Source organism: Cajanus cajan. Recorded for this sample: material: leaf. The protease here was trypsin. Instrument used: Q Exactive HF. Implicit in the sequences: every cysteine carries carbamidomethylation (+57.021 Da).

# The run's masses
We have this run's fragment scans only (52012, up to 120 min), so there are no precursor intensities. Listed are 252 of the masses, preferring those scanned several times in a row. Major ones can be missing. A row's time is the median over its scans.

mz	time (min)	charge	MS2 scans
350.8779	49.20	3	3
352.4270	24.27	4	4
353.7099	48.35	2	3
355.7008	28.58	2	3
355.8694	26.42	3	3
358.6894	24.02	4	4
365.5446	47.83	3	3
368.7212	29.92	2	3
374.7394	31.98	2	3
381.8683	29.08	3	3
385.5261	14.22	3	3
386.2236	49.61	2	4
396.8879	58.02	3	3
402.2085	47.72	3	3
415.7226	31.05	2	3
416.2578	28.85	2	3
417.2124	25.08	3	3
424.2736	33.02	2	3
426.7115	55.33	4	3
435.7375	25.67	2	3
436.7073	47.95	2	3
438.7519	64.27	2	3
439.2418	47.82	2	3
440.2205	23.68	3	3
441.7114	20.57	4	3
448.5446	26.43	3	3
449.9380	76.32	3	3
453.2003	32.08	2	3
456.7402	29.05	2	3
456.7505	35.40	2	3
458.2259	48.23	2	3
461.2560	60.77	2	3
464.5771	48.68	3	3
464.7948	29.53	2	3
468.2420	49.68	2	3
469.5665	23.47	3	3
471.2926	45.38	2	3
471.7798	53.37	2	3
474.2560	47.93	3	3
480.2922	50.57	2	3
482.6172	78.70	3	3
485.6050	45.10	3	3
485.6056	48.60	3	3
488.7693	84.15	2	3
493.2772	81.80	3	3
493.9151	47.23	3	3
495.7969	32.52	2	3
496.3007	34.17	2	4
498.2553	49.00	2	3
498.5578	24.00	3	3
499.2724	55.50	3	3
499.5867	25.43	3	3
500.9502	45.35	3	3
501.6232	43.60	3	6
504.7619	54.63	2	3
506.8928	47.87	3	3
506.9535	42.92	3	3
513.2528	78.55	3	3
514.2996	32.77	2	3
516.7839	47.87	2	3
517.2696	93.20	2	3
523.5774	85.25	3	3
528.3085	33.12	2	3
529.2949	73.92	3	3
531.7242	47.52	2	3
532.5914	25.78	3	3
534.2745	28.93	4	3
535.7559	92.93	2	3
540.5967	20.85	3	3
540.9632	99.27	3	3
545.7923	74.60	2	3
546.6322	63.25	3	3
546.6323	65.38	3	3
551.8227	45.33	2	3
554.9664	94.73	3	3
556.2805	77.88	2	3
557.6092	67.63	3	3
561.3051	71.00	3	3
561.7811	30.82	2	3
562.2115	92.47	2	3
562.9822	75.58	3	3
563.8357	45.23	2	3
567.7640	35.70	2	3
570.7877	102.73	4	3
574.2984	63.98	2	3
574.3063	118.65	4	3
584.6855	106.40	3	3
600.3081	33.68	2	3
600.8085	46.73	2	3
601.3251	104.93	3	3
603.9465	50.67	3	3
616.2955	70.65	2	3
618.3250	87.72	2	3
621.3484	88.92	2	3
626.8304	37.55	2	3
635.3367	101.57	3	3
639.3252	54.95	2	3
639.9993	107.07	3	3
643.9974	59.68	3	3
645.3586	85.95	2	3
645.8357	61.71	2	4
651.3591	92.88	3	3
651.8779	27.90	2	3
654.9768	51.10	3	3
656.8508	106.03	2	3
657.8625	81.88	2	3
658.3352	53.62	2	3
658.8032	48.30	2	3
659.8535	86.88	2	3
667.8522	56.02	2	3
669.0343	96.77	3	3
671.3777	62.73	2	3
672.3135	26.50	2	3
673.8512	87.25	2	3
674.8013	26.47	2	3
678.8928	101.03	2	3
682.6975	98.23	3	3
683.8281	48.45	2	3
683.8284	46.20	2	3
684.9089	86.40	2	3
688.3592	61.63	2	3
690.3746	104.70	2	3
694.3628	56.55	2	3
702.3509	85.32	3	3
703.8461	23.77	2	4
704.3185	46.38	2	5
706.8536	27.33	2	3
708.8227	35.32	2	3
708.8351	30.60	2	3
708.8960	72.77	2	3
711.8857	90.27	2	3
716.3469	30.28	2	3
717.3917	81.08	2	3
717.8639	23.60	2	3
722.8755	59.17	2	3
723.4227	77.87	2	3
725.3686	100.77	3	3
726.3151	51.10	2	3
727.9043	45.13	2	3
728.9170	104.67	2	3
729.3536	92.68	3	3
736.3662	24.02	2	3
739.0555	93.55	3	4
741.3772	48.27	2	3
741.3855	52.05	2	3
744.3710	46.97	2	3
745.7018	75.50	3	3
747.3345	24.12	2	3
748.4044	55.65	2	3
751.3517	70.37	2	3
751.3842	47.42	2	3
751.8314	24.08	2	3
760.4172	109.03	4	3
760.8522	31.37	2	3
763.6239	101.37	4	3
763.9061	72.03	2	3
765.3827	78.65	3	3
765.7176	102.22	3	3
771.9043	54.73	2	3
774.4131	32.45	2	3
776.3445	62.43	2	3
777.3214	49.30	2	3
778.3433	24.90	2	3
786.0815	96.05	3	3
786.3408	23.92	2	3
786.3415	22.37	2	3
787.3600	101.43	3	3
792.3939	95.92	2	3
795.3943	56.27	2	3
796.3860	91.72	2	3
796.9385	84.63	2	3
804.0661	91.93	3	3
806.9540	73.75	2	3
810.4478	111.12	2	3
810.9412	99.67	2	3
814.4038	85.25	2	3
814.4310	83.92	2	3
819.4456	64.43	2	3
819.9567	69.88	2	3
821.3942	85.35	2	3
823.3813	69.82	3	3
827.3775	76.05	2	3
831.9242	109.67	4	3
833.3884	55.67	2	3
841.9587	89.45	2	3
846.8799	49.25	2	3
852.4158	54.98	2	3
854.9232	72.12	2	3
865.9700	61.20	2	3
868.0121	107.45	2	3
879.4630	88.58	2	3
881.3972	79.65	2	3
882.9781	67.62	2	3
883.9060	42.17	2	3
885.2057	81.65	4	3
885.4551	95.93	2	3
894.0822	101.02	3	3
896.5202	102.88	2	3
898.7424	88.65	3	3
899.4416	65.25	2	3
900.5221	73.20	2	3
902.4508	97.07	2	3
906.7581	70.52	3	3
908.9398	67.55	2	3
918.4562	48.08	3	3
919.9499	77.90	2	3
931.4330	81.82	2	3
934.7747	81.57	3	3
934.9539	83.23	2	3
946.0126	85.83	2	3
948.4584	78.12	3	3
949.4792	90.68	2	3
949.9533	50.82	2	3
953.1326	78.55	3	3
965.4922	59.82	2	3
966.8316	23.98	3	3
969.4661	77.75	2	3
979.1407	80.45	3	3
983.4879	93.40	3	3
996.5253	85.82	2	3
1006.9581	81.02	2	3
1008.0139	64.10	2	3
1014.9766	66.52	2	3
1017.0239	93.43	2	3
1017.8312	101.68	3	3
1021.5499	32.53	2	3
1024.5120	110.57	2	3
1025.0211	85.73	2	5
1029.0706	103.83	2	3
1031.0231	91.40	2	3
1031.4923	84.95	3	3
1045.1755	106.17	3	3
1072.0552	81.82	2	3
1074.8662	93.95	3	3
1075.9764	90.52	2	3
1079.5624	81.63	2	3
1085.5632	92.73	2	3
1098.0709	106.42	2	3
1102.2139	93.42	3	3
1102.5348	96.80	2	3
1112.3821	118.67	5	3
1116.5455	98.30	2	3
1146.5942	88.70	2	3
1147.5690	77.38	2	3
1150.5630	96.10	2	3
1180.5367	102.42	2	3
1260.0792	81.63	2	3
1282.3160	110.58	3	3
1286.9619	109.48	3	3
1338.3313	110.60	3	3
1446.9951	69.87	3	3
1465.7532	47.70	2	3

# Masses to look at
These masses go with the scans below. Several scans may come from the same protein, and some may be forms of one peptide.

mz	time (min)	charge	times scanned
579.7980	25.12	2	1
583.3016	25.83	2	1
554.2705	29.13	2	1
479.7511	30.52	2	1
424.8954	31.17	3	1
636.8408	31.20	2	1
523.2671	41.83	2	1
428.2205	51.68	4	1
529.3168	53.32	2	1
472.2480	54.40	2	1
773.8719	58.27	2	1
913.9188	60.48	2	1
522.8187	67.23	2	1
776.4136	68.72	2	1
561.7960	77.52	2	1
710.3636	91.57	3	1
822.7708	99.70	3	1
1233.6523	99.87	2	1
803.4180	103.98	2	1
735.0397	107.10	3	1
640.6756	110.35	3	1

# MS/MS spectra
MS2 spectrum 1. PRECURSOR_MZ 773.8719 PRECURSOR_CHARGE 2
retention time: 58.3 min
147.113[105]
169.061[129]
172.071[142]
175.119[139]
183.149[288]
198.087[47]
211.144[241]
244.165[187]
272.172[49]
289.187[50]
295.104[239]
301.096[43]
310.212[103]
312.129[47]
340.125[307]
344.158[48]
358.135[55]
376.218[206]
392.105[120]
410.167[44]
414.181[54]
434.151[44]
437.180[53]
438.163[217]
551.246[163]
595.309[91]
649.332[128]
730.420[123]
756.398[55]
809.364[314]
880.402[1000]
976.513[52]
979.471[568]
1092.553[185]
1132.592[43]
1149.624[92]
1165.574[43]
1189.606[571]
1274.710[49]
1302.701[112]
Call: EGGNPLVACCISAAK, confident, 99%
Annotated peaks: [(147.113, "y1"), (169.061, "b2-H2O"), (172.071, "internal GN"), (183.149, "internal PL-CO"), (211.144, "internal PL"), (289.187, "y3"), (310.212, "internal PLV"), (340.125, "b4-H2O"), (358.135, "b4"), (376.218, "y4"), (392.105, "internal ACC"), (434.151, "internal CCI"), (437.180, "b5-H2O"), (438.163, "b5-NH3"), (551.246, "b6-NH3"), (595.309, "y11²⁺"), (649.332, "y6"), (809.364, "y7"), (880.402, "y8"), (979.471, "y9"), (1092.553, "y10"), (1189.606, "y11")]

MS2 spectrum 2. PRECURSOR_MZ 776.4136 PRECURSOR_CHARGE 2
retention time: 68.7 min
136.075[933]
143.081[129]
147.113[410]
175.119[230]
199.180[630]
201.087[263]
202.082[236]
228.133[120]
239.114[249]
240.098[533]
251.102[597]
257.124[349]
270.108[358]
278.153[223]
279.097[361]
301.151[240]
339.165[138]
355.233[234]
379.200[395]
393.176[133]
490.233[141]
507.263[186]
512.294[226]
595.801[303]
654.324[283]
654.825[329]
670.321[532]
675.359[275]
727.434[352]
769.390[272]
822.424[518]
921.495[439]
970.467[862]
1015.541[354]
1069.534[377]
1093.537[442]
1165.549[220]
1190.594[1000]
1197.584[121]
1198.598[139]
Call: LLQQVSNVYQTMK, confident, 99%
Annotated peaks: [(136.075, "imm(Y)"), (147.113, "y1"), (199.180, "a2"), (202.082, "internal SN"), (228.133, "internal QV"), (257.124, "internal QQ"), (278.153, "y2"), (301.151, "internal VSN"), (355.233, "b3"), (379.200, "y3"), (393.176, "internal YQT"), (490.233, "y4-NH3"), (507.263, "y4"), (654.324, "y11-H2O²⁺"), (654.825, "y11-H2O²⁺+i"), (670.321, "y5"), (769.390, "y6"), (970.467, "y8"), (1069.534, "y9"), (1197.584, "y10"), (1198.598, "y10+i")]

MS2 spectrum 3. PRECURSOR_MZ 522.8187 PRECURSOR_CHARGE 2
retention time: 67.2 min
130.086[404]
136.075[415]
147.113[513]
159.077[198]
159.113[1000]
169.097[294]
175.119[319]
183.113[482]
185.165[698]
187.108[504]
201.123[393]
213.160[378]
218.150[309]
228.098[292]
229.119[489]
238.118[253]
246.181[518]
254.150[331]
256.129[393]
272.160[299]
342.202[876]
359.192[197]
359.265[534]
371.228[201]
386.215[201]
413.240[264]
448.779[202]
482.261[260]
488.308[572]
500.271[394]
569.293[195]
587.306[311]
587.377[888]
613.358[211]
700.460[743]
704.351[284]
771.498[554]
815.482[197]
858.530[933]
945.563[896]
Call: VSSALVEIVK, confident, 99%
Annotated peaks: [(130.086, "y1-NH3"), (147.113, "y1"), (159.077, "internal SA"), (159.113, "a2"), (169.097, "b2-H2O"), (185.165, "internal LV-CO"), (187.108, "b2"), (201.123, "internal VE-CO"), (213.160, "internal LV"), (229.119, "internal VE"), (246.181, "y2"), (254.150, "internal SAL-H2O"), (256.129, "b3-H2O"), (272.160, "internal SAL"), (342.202, "internal LVE"), (359.192, "internal SSAL"), (359.265, "y3"), (371.228, "internal SALV"), (413.240, "internal ALVE"), (488.308, "y4"), (587.377, "y5"), (700.460, "y6"), (771.498, "y7"), (858.530, "y8"), (945.563, "y9")]

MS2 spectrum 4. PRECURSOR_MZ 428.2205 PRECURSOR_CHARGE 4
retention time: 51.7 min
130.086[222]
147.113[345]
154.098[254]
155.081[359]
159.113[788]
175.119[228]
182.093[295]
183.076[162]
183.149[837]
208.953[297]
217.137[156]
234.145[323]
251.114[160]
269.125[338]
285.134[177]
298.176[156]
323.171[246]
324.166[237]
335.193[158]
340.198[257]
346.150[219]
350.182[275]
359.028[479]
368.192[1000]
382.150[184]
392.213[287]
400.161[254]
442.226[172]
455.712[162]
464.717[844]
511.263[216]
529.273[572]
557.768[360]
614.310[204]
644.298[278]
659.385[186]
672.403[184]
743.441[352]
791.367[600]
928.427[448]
Call: QASVPISVHFDHGTSK, confident, 99%
Annotated peaks: [(130.086, "y1-NH3"), (147.113, "y1"), (182.093, "b2-H2O"), (183.076, "b2-NH3"), (234.145, "y2"), (269.125, "b3-H2O"), (285.134, "internal HF"), (298.176, "internal PIS"), (324.166, "internal SVH"), (335.193, "y3"), (368.192, "b4-H2O"), (392.213, "y4"), (400.161, "internal HFD"), (442.226, "y12³⁺"), (455.712, "y8-H2O²⁺"), (464.717, "y8²⁺"), (511.263, "y5-H2O"), (529.273, "y5"), (557.768, "y10²⁺"), (614.310, "y11²⁺"), (644.298, "y6"), (791.367, "y7"), (928.427, "y8")]

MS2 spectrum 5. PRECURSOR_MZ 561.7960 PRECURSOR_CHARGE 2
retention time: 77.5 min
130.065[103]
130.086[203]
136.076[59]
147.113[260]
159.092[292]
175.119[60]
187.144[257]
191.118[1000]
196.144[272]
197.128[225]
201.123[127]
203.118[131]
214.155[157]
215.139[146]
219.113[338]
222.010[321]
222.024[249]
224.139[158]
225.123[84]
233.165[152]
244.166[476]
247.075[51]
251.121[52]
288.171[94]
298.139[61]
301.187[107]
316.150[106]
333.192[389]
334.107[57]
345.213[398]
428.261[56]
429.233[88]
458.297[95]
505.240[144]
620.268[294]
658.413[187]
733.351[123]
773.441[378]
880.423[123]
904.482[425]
Call: AFMDSLITPK, confident, 99%
Annotated peaks: [(130.086, "y1-NH3"), (147.113, "y1"), (187.144, "internal IT-CO"), (191.118, "a2"), (197.128, "internal IT-H2O"), (201.123, "internal SL"), (215.139, "internal IT"), (219.113, "b2"), (244.166, "y2"), (247.075, "internal MD"), (298.139, "internal DSL-H2O"), (316.150, "internal DSL"), (334.107, "internal MDS"), (345.213, "y3"), (429.233, "internal DSLI"), (458.297, "y4"), (658.413, "y6"), (773.441, "y7"), (904.482, "y8")]

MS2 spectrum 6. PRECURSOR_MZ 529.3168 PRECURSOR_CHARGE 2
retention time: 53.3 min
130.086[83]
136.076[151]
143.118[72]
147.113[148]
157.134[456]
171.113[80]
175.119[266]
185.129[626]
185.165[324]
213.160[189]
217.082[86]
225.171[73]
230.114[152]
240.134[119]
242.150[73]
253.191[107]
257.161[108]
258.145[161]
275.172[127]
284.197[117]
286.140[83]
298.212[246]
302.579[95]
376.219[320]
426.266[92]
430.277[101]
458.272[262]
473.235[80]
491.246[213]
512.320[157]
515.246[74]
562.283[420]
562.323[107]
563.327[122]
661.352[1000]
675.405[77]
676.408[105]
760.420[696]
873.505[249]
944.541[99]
Call: LAIVVADTQK, confident, 99%
Annotated peaks: [(130.086, "y1-NH3"), (143.118, "internal VA-CO"), (147.113, "y1"), (157.134, "a2"), (171.113, "internal VA"), (185.129, "b2"), (185.165, "internal IV-CO"), (213.160, "internal IV"), (217.082, "internal DT"), (230.114, "internal TQ"), (257.161, "y2-H2O"), (258.145, "y2-NH3"), (275.172, "y2"), (284.197, "internal AIV"), (286.140, "internal VAD"), (298.212, "b3"), (376.219, "y3"), (473.235, "y4-H2O"), (491.246, "y4"), (562.283, "y5"), (661.352, "y6"), (760.420, "y7"), (873.505, "y8"), (944.541, "y9")]

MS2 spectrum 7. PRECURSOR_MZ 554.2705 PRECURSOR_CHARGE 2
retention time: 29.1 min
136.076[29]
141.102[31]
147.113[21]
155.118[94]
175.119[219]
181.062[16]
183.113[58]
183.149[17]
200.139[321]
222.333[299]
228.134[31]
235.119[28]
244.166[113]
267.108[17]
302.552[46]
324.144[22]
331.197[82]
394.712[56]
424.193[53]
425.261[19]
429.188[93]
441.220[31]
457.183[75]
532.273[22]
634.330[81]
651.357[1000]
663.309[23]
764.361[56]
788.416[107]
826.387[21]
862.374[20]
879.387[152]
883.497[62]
Call: DGFHPIHER, likely, 80%
Annotated peaks: [(175.119, "y1"), (235.119, "internal HP"), (267.108, "internal HE"), (394.712, "y6²⁺"), (424.193, "y3-NH3"), (429.188, "a4"), (441.220, "y3"), (457.183, "b4"), (634.330, "y5-NH3"), (651.357, "y5"), (788.416, "y6")]

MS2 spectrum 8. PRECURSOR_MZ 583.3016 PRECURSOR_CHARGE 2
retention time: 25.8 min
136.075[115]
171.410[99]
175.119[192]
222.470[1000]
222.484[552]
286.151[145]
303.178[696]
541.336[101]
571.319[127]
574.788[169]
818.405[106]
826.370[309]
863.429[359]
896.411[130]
Call: RLATEYEQR, probable, 90%
Annotated peaks: [(136.075, "imm(Y)"), (175.119, "y1"), (286.151, "y2-NH3"), (303.178, "y2"), (571.319, "b5"), (574.788, "precursor-NH3²⁺"), (863.429, "b7"), (896.411, "y7")]

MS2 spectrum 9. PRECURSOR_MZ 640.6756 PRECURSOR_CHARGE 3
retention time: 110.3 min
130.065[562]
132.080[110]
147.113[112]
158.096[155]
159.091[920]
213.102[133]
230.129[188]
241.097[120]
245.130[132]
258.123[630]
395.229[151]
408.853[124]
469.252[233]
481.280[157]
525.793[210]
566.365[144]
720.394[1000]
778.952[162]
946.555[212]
Call: no peptide assigned

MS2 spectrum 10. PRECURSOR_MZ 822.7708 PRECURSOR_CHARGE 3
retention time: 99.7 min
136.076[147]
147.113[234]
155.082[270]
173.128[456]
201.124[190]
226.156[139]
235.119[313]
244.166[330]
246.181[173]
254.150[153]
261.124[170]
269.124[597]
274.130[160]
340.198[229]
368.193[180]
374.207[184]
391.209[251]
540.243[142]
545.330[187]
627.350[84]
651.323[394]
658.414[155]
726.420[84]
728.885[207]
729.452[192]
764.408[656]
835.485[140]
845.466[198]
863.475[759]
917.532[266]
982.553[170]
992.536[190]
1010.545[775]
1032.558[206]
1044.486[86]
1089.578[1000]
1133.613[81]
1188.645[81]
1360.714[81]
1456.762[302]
Call: HPGVPYIVFPGNVGDSTALAEVVK, confident, 99%
Annotated peaks: [(136.076, "imm(Y)"), (147.113, "y1"), (155.082, "internal PG"), (173.128, "y3²⁺"), (235.119, "b2"), (246.181, "y2"), (254.150, "internal PGV"), (261.124, "internal PY"), (269.124, "internal PGN"), (274.130, "b3-H2O"), (368.193, "internal PGNV"), (374.207, "internal PYI"), (391.209, "b4"), (540.243, "internal PGNVGD"), (545.330, "y5"), (627.350, "internal PGVPYI"), (651.323, "b6"), (658.414, "y6"), (728.885, "y15²⁺"), (729.452, "y7"), (764.408, "b7"), (835.485, "a8"), (845.466, "b8-H2O"), (863.475, "b8"), (917.532, "y9"), (982.553, "a9"), (992.536, "b9-H2O"), (1010.545, "b9"), (1032.558, "y10"), (1089.578, "y11"), (1188.645, "y12"), (1360.714, "b13-NH3"), (1456.762, "y15")]

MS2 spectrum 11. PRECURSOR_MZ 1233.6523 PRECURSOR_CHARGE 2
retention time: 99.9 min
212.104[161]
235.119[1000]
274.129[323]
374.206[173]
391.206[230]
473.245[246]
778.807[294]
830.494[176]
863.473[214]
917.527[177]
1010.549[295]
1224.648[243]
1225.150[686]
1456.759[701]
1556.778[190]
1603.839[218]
The same neutral mass as scan 10, at another charge and at about the same time. The peaks in common include that scan's b2, b4, b8, b9, y9 and y15.
Call: HPGVPYIVFPGNVGDSTALAEVVK, probable, 90%
Annotated peaks: [(235.119, "b2"), (274.129, "b3-H2O"), (374.206, "internal PYI"), (391.206, "b4"), (830.494, "y8"), (863.473, "b8"), (917.527, "y9"), (1010.549, "b9"), (1224.648, "precursor-H2O²⁺"), (1225.150, "precursor-NH3²⁺"), (1456.759, "y15"), (1603.839, "y16")]

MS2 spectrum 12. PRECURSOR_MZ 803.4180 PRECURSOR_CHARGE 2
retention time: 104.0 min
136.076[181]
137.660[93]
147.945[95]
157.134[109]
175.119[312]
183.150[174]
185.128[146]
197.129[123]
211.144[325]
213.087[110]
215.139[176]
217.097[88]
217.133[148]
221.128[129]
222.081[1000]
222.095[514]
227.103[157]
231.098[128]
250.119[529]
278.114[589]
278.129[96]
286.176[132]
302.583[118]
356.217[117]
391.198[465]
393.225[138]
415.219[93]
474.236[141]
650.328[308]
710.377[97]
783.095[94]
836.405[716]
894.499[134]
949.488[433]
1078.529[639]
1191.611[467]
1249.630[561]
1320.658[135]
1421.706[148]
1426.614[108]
Call: IATELELWQEAFR, confident, 99%
Annotated peaks: [(157.134, "a2"), (175.119, "y1"), (185.128, "b2"), (286.176, "b3"), (356.217, "internal LEL"), (393.225, "y3"), (415.219, "b4"), (650.328, "y5"), (836.405, "y6"), (949.488, "y7"), (1078.529, "y8"), (1191.611, "y9"), (1320.658, "y10"), (1421.706, "y11")]

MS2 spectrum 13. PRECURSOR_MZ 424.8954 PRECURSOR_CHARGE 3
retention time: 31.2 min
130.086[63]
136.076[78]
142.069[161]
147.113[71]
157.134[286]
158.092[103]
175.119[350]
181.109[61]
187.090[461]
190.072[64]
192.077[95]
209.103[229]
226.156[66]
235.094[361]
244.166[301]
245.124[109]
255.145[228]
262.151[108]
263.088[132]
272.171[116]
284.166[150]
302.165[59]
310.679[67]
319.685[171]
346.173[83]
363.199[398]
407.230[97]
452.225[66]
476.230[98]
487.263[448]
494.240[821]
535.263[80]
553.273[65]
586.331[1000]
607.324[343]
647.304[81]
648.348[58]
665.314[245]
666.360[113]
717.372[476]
Call: AHKDTLIMTSR, confident, 99%
Annotated peaks: [(158.092, "y1-NH3"), (175.119, "y1"), (181.109, "a2"), (209.103, "b2"), (245.124, "y2-NH3"), (262.151, "y2"), (346.173, "y3-NH3"), (363.199, "y3"), (452.225, "b4"), (476.230, "y4-H2O"), (494.240, "y4"), (535.263, "b5-H2O"), (553.273, "b5"), (607.324, "y5"), (648.348, "b6-H2O"), (666.360, "b6")]

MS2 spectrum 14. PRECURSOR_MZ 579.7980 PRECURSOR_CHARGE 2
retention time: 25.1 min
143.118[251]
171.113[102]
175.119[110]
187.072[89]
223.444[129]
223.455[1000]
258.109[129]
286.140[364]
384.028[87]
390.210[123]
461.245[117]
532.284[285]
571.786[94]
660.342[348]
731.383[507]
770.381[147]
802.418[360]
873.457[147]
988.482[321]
Call: AVDAAAQASQAR, confident, 99%
Annotated peaks: [(143.118, "a2"), (171.113, "b2"), (175.119, "y1"), (187.072, "internal DA"), (258.109, "internal DAA"), (286.140, "b3"), (461.245, "y4"), (532.284, "y5"), (660.342, "y6"), (731.383, "y7"), (802.418, "y8"), (873.457, "y9"), (988.482, "y10")]

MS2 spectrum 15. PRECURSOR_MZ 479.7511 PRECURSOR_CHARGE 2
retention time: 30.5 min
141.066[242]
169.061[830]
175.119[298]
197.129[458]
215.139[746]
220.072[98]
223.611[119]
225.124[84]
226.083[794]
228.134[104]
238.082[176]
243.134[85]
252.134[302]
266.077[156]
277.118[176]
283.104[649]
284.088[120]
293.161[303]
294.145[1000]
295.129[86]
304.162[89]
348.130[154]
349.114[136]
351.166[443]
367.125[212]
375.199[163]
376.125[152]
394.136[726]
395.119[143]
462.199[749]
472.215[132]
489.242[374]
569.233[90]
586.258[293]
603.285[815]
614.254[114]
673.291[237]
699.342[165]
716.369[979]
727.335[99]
Call: EILNNAER, confident, 99%
Annotated peaks: [(175.119, "y1"), (215.139, "a2"), (225.124, "b2-H2O"), (243.134, "b2"), (304.162, "y2"), (375.199, "y3"), (472.215, "y4-NH3"), (489.242, "y4"), (586.258, "y5-NH3"), (603.285, "y5"), (699.342, "y6-NH3"), (716.369, "y6")]

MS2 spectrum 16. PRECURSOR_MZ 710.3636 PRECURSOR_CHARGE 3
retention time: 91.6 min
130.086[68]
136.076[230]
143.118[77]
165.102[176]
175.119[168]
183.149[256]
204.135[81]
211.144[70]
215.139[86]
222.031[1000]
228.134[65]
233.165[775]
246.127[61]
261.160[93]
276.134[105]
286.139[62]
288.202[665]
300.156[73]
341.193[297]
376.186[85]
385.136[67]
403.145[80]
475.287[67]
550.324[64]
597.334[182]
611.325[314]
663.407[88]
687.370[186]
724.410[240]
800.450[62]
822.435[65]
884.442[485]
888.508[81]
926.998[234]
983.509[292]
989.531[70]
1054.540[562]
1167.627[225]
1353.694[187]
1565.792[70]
Call: FIDETGIDALAVCIGNVHGK, confident, 99%
Annotated peaks: [(130.086, "y1-NH3"), (204.135, "y2"), (233.165, "a2"), (261.160, "b2"), (286.139, "internal GID"), (300.156, "internal IDA"), (341.193, "y3"), (376.186, "b3"), (403.145, "internal DETG"), (611.325, "y6"), (724.410, "y7"), (884.442, "y8"), (983.509, "y9"), (1054.540, "y10"), (1167.627, "y11"), (1353.694, "y13")]

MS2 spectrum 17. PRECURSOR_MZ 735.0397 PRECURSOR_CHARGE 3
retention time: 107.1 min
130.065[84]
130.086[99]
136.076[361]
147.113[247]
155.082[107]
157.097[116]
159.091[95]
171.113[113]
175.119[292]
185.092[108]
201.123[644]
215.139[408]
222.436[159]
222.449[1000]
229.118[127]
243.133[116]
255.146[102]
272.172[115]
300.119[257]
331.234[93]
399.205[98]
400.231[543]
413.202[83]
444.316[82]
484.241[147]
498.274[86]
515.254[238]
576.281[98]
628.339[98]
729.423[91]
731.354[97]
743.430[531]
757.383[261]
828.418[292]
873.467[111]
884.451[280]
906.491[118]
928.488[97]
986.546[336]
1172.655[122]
Call: DIYHLLEHEFYPSDLALK, probable, 90%
Annotated peaks: [(130.086, "y1-NH3"), (136.076, "imm(Y)"), (147.113, "y1"), (201.123, "a2"), (229.118, "b2"), (300.119, "internal PSD"), (331.234, "y3"), (413.202, "internal PSDL"), (444.316, "y4"), (484.241, "internal PSDLA"), (743.430, "y7"), (884.451, "b7"), (906.491, "y8")]

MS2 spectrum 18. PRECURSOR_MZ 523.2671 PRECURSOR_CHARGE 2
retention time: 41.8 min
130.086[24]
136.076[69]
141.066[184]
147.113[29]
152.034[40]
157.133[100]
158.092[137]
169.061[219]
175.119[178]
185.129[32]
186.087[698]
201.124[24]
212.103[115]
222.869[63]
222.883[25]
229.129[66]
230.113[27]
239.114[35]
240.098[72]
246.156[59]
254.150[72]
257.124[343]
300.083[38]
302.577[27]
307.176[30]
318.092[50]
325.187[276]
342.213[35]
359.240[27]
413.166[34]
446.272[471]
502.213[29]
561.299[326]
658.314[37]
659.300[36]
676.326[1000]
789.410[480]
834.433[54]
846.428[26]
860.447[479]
Call: ANVEADALSR, possible, 60%
Annotated peaks: [(157.133, "internal AL-CO"), (158.092, "a2"), (169.061, "b2-NH3"), (175.119, "y1"), (185.129, "internal AL"), (186.087, "b2"), (201.124, "internal LS"), (446.272, "y4"), (561.299, "y5"), (860.447, "y8")]

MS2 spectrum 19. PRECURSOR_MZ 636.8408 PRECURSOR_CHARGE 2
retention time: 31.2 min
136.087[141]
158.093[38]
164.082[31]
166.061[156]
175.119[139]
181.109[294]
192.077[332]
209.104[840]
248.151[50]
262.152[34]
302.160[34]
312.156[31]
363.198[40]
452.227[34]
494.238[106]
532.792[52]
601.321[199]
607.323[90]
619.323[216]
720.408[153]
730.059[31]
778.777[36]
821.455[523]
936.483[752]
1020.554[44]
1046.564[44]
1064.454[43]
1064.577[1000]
Same neutral mass as scan 13, at another charge and at about the same time. The peaks in common include scan 13's b2, b4, y1, y2, y3, y4 and y5.
Call: AHKDTLIMTSR, confident, 99%
Annotated peaks: [(158.093, "y1-NH3"), (175.119, "y1"), (181.109, "a2"), (209.104, "b2"), (262.152, "y2"), (363.198, "y3"), (452.227, "b4"), (494.238, "y4"), (532.792, "y9²⁺"), (601.321, "y10²⁺"), (607.323, "y5"), (720.408, "y6"), (821.455, "y7"), (936.483, "y8"), (1046.564, "y9-H2O"), (1064.577, "y9")]

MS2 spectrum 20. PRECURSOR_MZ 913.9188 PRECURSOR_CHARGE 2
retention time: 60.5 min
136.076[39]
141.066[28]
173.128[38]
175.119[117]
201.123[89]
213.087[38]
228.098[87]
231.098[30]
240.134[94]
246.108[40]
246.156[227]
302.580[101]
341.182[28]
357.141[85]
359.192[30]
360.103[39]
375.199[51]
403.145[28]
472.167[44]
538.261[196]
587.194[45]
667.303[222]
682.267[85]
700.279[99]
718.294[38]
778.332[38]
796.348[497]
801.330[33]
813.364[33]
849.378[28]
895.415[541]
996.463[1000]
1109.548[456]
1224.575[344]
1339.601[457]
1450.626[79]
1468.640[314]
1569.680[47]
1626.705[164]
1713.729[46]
Call: LSGTEDDLTVEEYEAR, confident, 99%
Annotated peaks: [(136.076, "imm(Y)"), (173.128, "a2"), (175.119, "y1"), (201.123, "b2"), (213.087, "internal TE-H2O"), (228.098, "internal SGT-H2O"), (231.098, "internal TE"), (240.134, "b3-H2O"), (246.108, "internal SGT"), (246.156, "y2"), (341.182, "b4-H2O"), (359.192, "b4"), (360.103, "internal EDD"), (375.199, "y3"), (403.145, "internal GTED"), (538.261, "y4"), (667.303, "y5"), (700.279, "b7-H2O"), (718.294, "b7"), (778.332, "y6-H2O"), (796.348, "y6"), (813.364, "b8-H2O"), (895.415, "y7"), (996.463, "y8"), (1109.548, "y9"), (1224.575, "y10"), (1339.601, "y11"), (1450.626, "y12-H2O"), (1468.640, "y12"), (1569.680, "y13"), (1626.705, "y14")]

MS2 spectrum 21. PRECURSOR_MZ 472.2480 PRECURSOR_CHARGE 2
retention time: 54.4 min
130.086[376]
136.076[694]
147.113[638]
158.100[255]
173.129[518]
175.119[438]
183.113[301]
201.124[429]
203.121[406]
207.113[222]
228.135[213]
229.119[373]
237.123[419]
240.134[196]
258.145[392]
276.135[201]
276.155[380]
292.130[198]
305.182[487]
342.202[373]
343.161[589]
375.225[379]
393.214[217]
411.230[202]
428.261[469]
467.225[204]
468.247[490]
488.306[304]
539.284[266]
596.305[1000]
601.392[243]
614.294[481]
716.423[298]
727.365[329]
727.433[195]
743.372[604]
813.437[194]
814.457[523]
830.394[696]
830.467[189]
Call: LSFGAYGTK, confident, 99%
Annotated peaks: [(130.086, "y1-NH3"), (136.076, "imm(Y)"), (147.113, "y1"), (173.129, "a2"), (183.113, "b2-H2O"), (201.124, "b2"), (276.135, "internal FGA"), (292.130, "internal SFG"), (305.182, "y3"), (468.247, "y4"), (539.284, "y5"), (596.305, "y6"), (743.372, "y7")]
Probably mixed in: LNDLLVEK, charge 2, m/z 472.28; its peaks: b2 228.135, y2 276.155, b3 343.161, y3 375.225, y4 488.306, y5 601.392, y6 716.423, y7 830.467

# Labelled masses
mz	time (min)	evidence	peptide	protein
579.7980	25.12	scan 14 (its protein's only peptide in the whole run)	AVDAAAQASQAR	Membrane protein At1g06890 family (A0A151TR14) (rests on one peptide)
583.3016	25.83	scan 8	RLATEYEQR	Eukaryotic translation initiation factor 3 subunit A (A0A151TUQ6)
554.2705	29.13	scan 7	DGFHPIHER (uncertain)	indole-3-acetaldehyde oxidase (A0A151TVQ2), if the peptide is right
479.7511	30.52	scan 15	EILNNAER	D-tagatose-1,6-bisphosphate aldolase subunit gatY (A0A151TEK4)
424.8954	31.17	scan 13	AHKDTLIMTSR	D-tagatose-1,6-bisphosphate aldolase subunit gatY (A0A151TEK4)
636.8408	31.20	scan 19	AHKDTLIMTSR	D-tagatose-1,6-bisphosphate aldolase subunit gatY (A0A151TEK4)
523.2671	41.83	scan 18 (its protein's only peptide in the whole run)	ANVEADALSR (uncertain)	Retrovirus-related Pol polyprotein from transposon 17.6 (A0A151RNP3), if the peptide is right (rests on one peptide)
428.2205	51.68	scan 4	QASVPISVHFDHGTSK	D-tagatose-1,6-bisphosphate aldolase subunit gatY (A0A151TEK4)
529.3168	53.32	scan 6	LAIVVADTQK	indole-3-acetaldehyde oxidase (A0A151TVQ2)
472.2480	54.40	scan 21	LSFGAYGTK	indole-3-acetaldehyde oxidase (A0A151TVQ2)
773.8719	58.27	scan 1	EGGNPLVACCISAAK	D-tagatose-1,6-bisphosphate aldolase subunit gatY (A0A151TEK4)
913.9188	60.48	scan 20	LSGTEDDLTVEEYEAR	D-tagatose-1,6-bisphosphate aldolase subunit gatY (A0A151TEK4)
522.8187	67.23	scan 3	VSSALVEIVK	D-tagatose-1,6-bisphosphate aldolase subunit gatY (A0A151TEK4)
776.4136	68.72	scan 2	LLQQVSNVYQTMK	Eukaryotic translation initiation factor 3 subunit A (A0A151TUQ6)
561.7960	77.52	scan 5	AFMDSLITPK	D-tagatose-1,6-bisphosphate aldolase subunit gatY (A0A151TEK4)
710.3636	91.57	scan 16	FIDETGIDALAVCIGNVHGK	D-tagatose-1,6-bisphosphate aldolase subunit gatY (A0A151TEK4)
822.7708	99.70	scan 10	HPGVPYIVFPGNVGDSTALAEVVK	D-tagatose-1,6-bisphosphate aldolase subunit gatY (A0A151TEK4)
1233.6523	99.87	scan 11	HPGVPYIVFPGNVGDSTALAEVVK	D-tagatose-1,6-bisphosphate aldolase subunit gatY (A0A151TEK4)
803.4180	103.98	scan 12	IATELELWQEAFR	Eukaryotic translation initiation factor 3 subunit A (A0A151TUQ6)
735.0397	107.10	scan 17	DIYHLLEHEFYPSDLALK	Eukaryotic translation initiation factor 3 subunit A (A0A151TUQ6)
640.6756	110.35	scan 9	unassigned	-

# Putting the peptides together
- Scans 1, 3, 4, 5, 10, 11, 13, 15, 16, 19 and 20: 9 peptides of D-tagatose-1,6-bisphosphate aldolase subunit gatY (KK1_011726, A0A151TEK4). These scans cover residues 913-923, 941-950, 1001-1024, 1037-1044, 1085-1115, 1166-1181, 1191-1210 and 1270-1279 of its 1359 residues.
- Scans 2, 8, 12 and 17: 4 peptides of Eukaryotic translation initiation factor 3 subunit A (KK1_010021, A0A151TUQ6). These scans cover residues 240-252, 396-413, 454-466 and 607-615 of its 957 residues.
- Scans 6 and 21: 2 peptides of indole-3-acetaldehyde oxidase (KK1_010307, A0A151TVQ2). These scans cover residues 473-481 and 697-706 of its 1372 residues. Scan 7 may belong here too.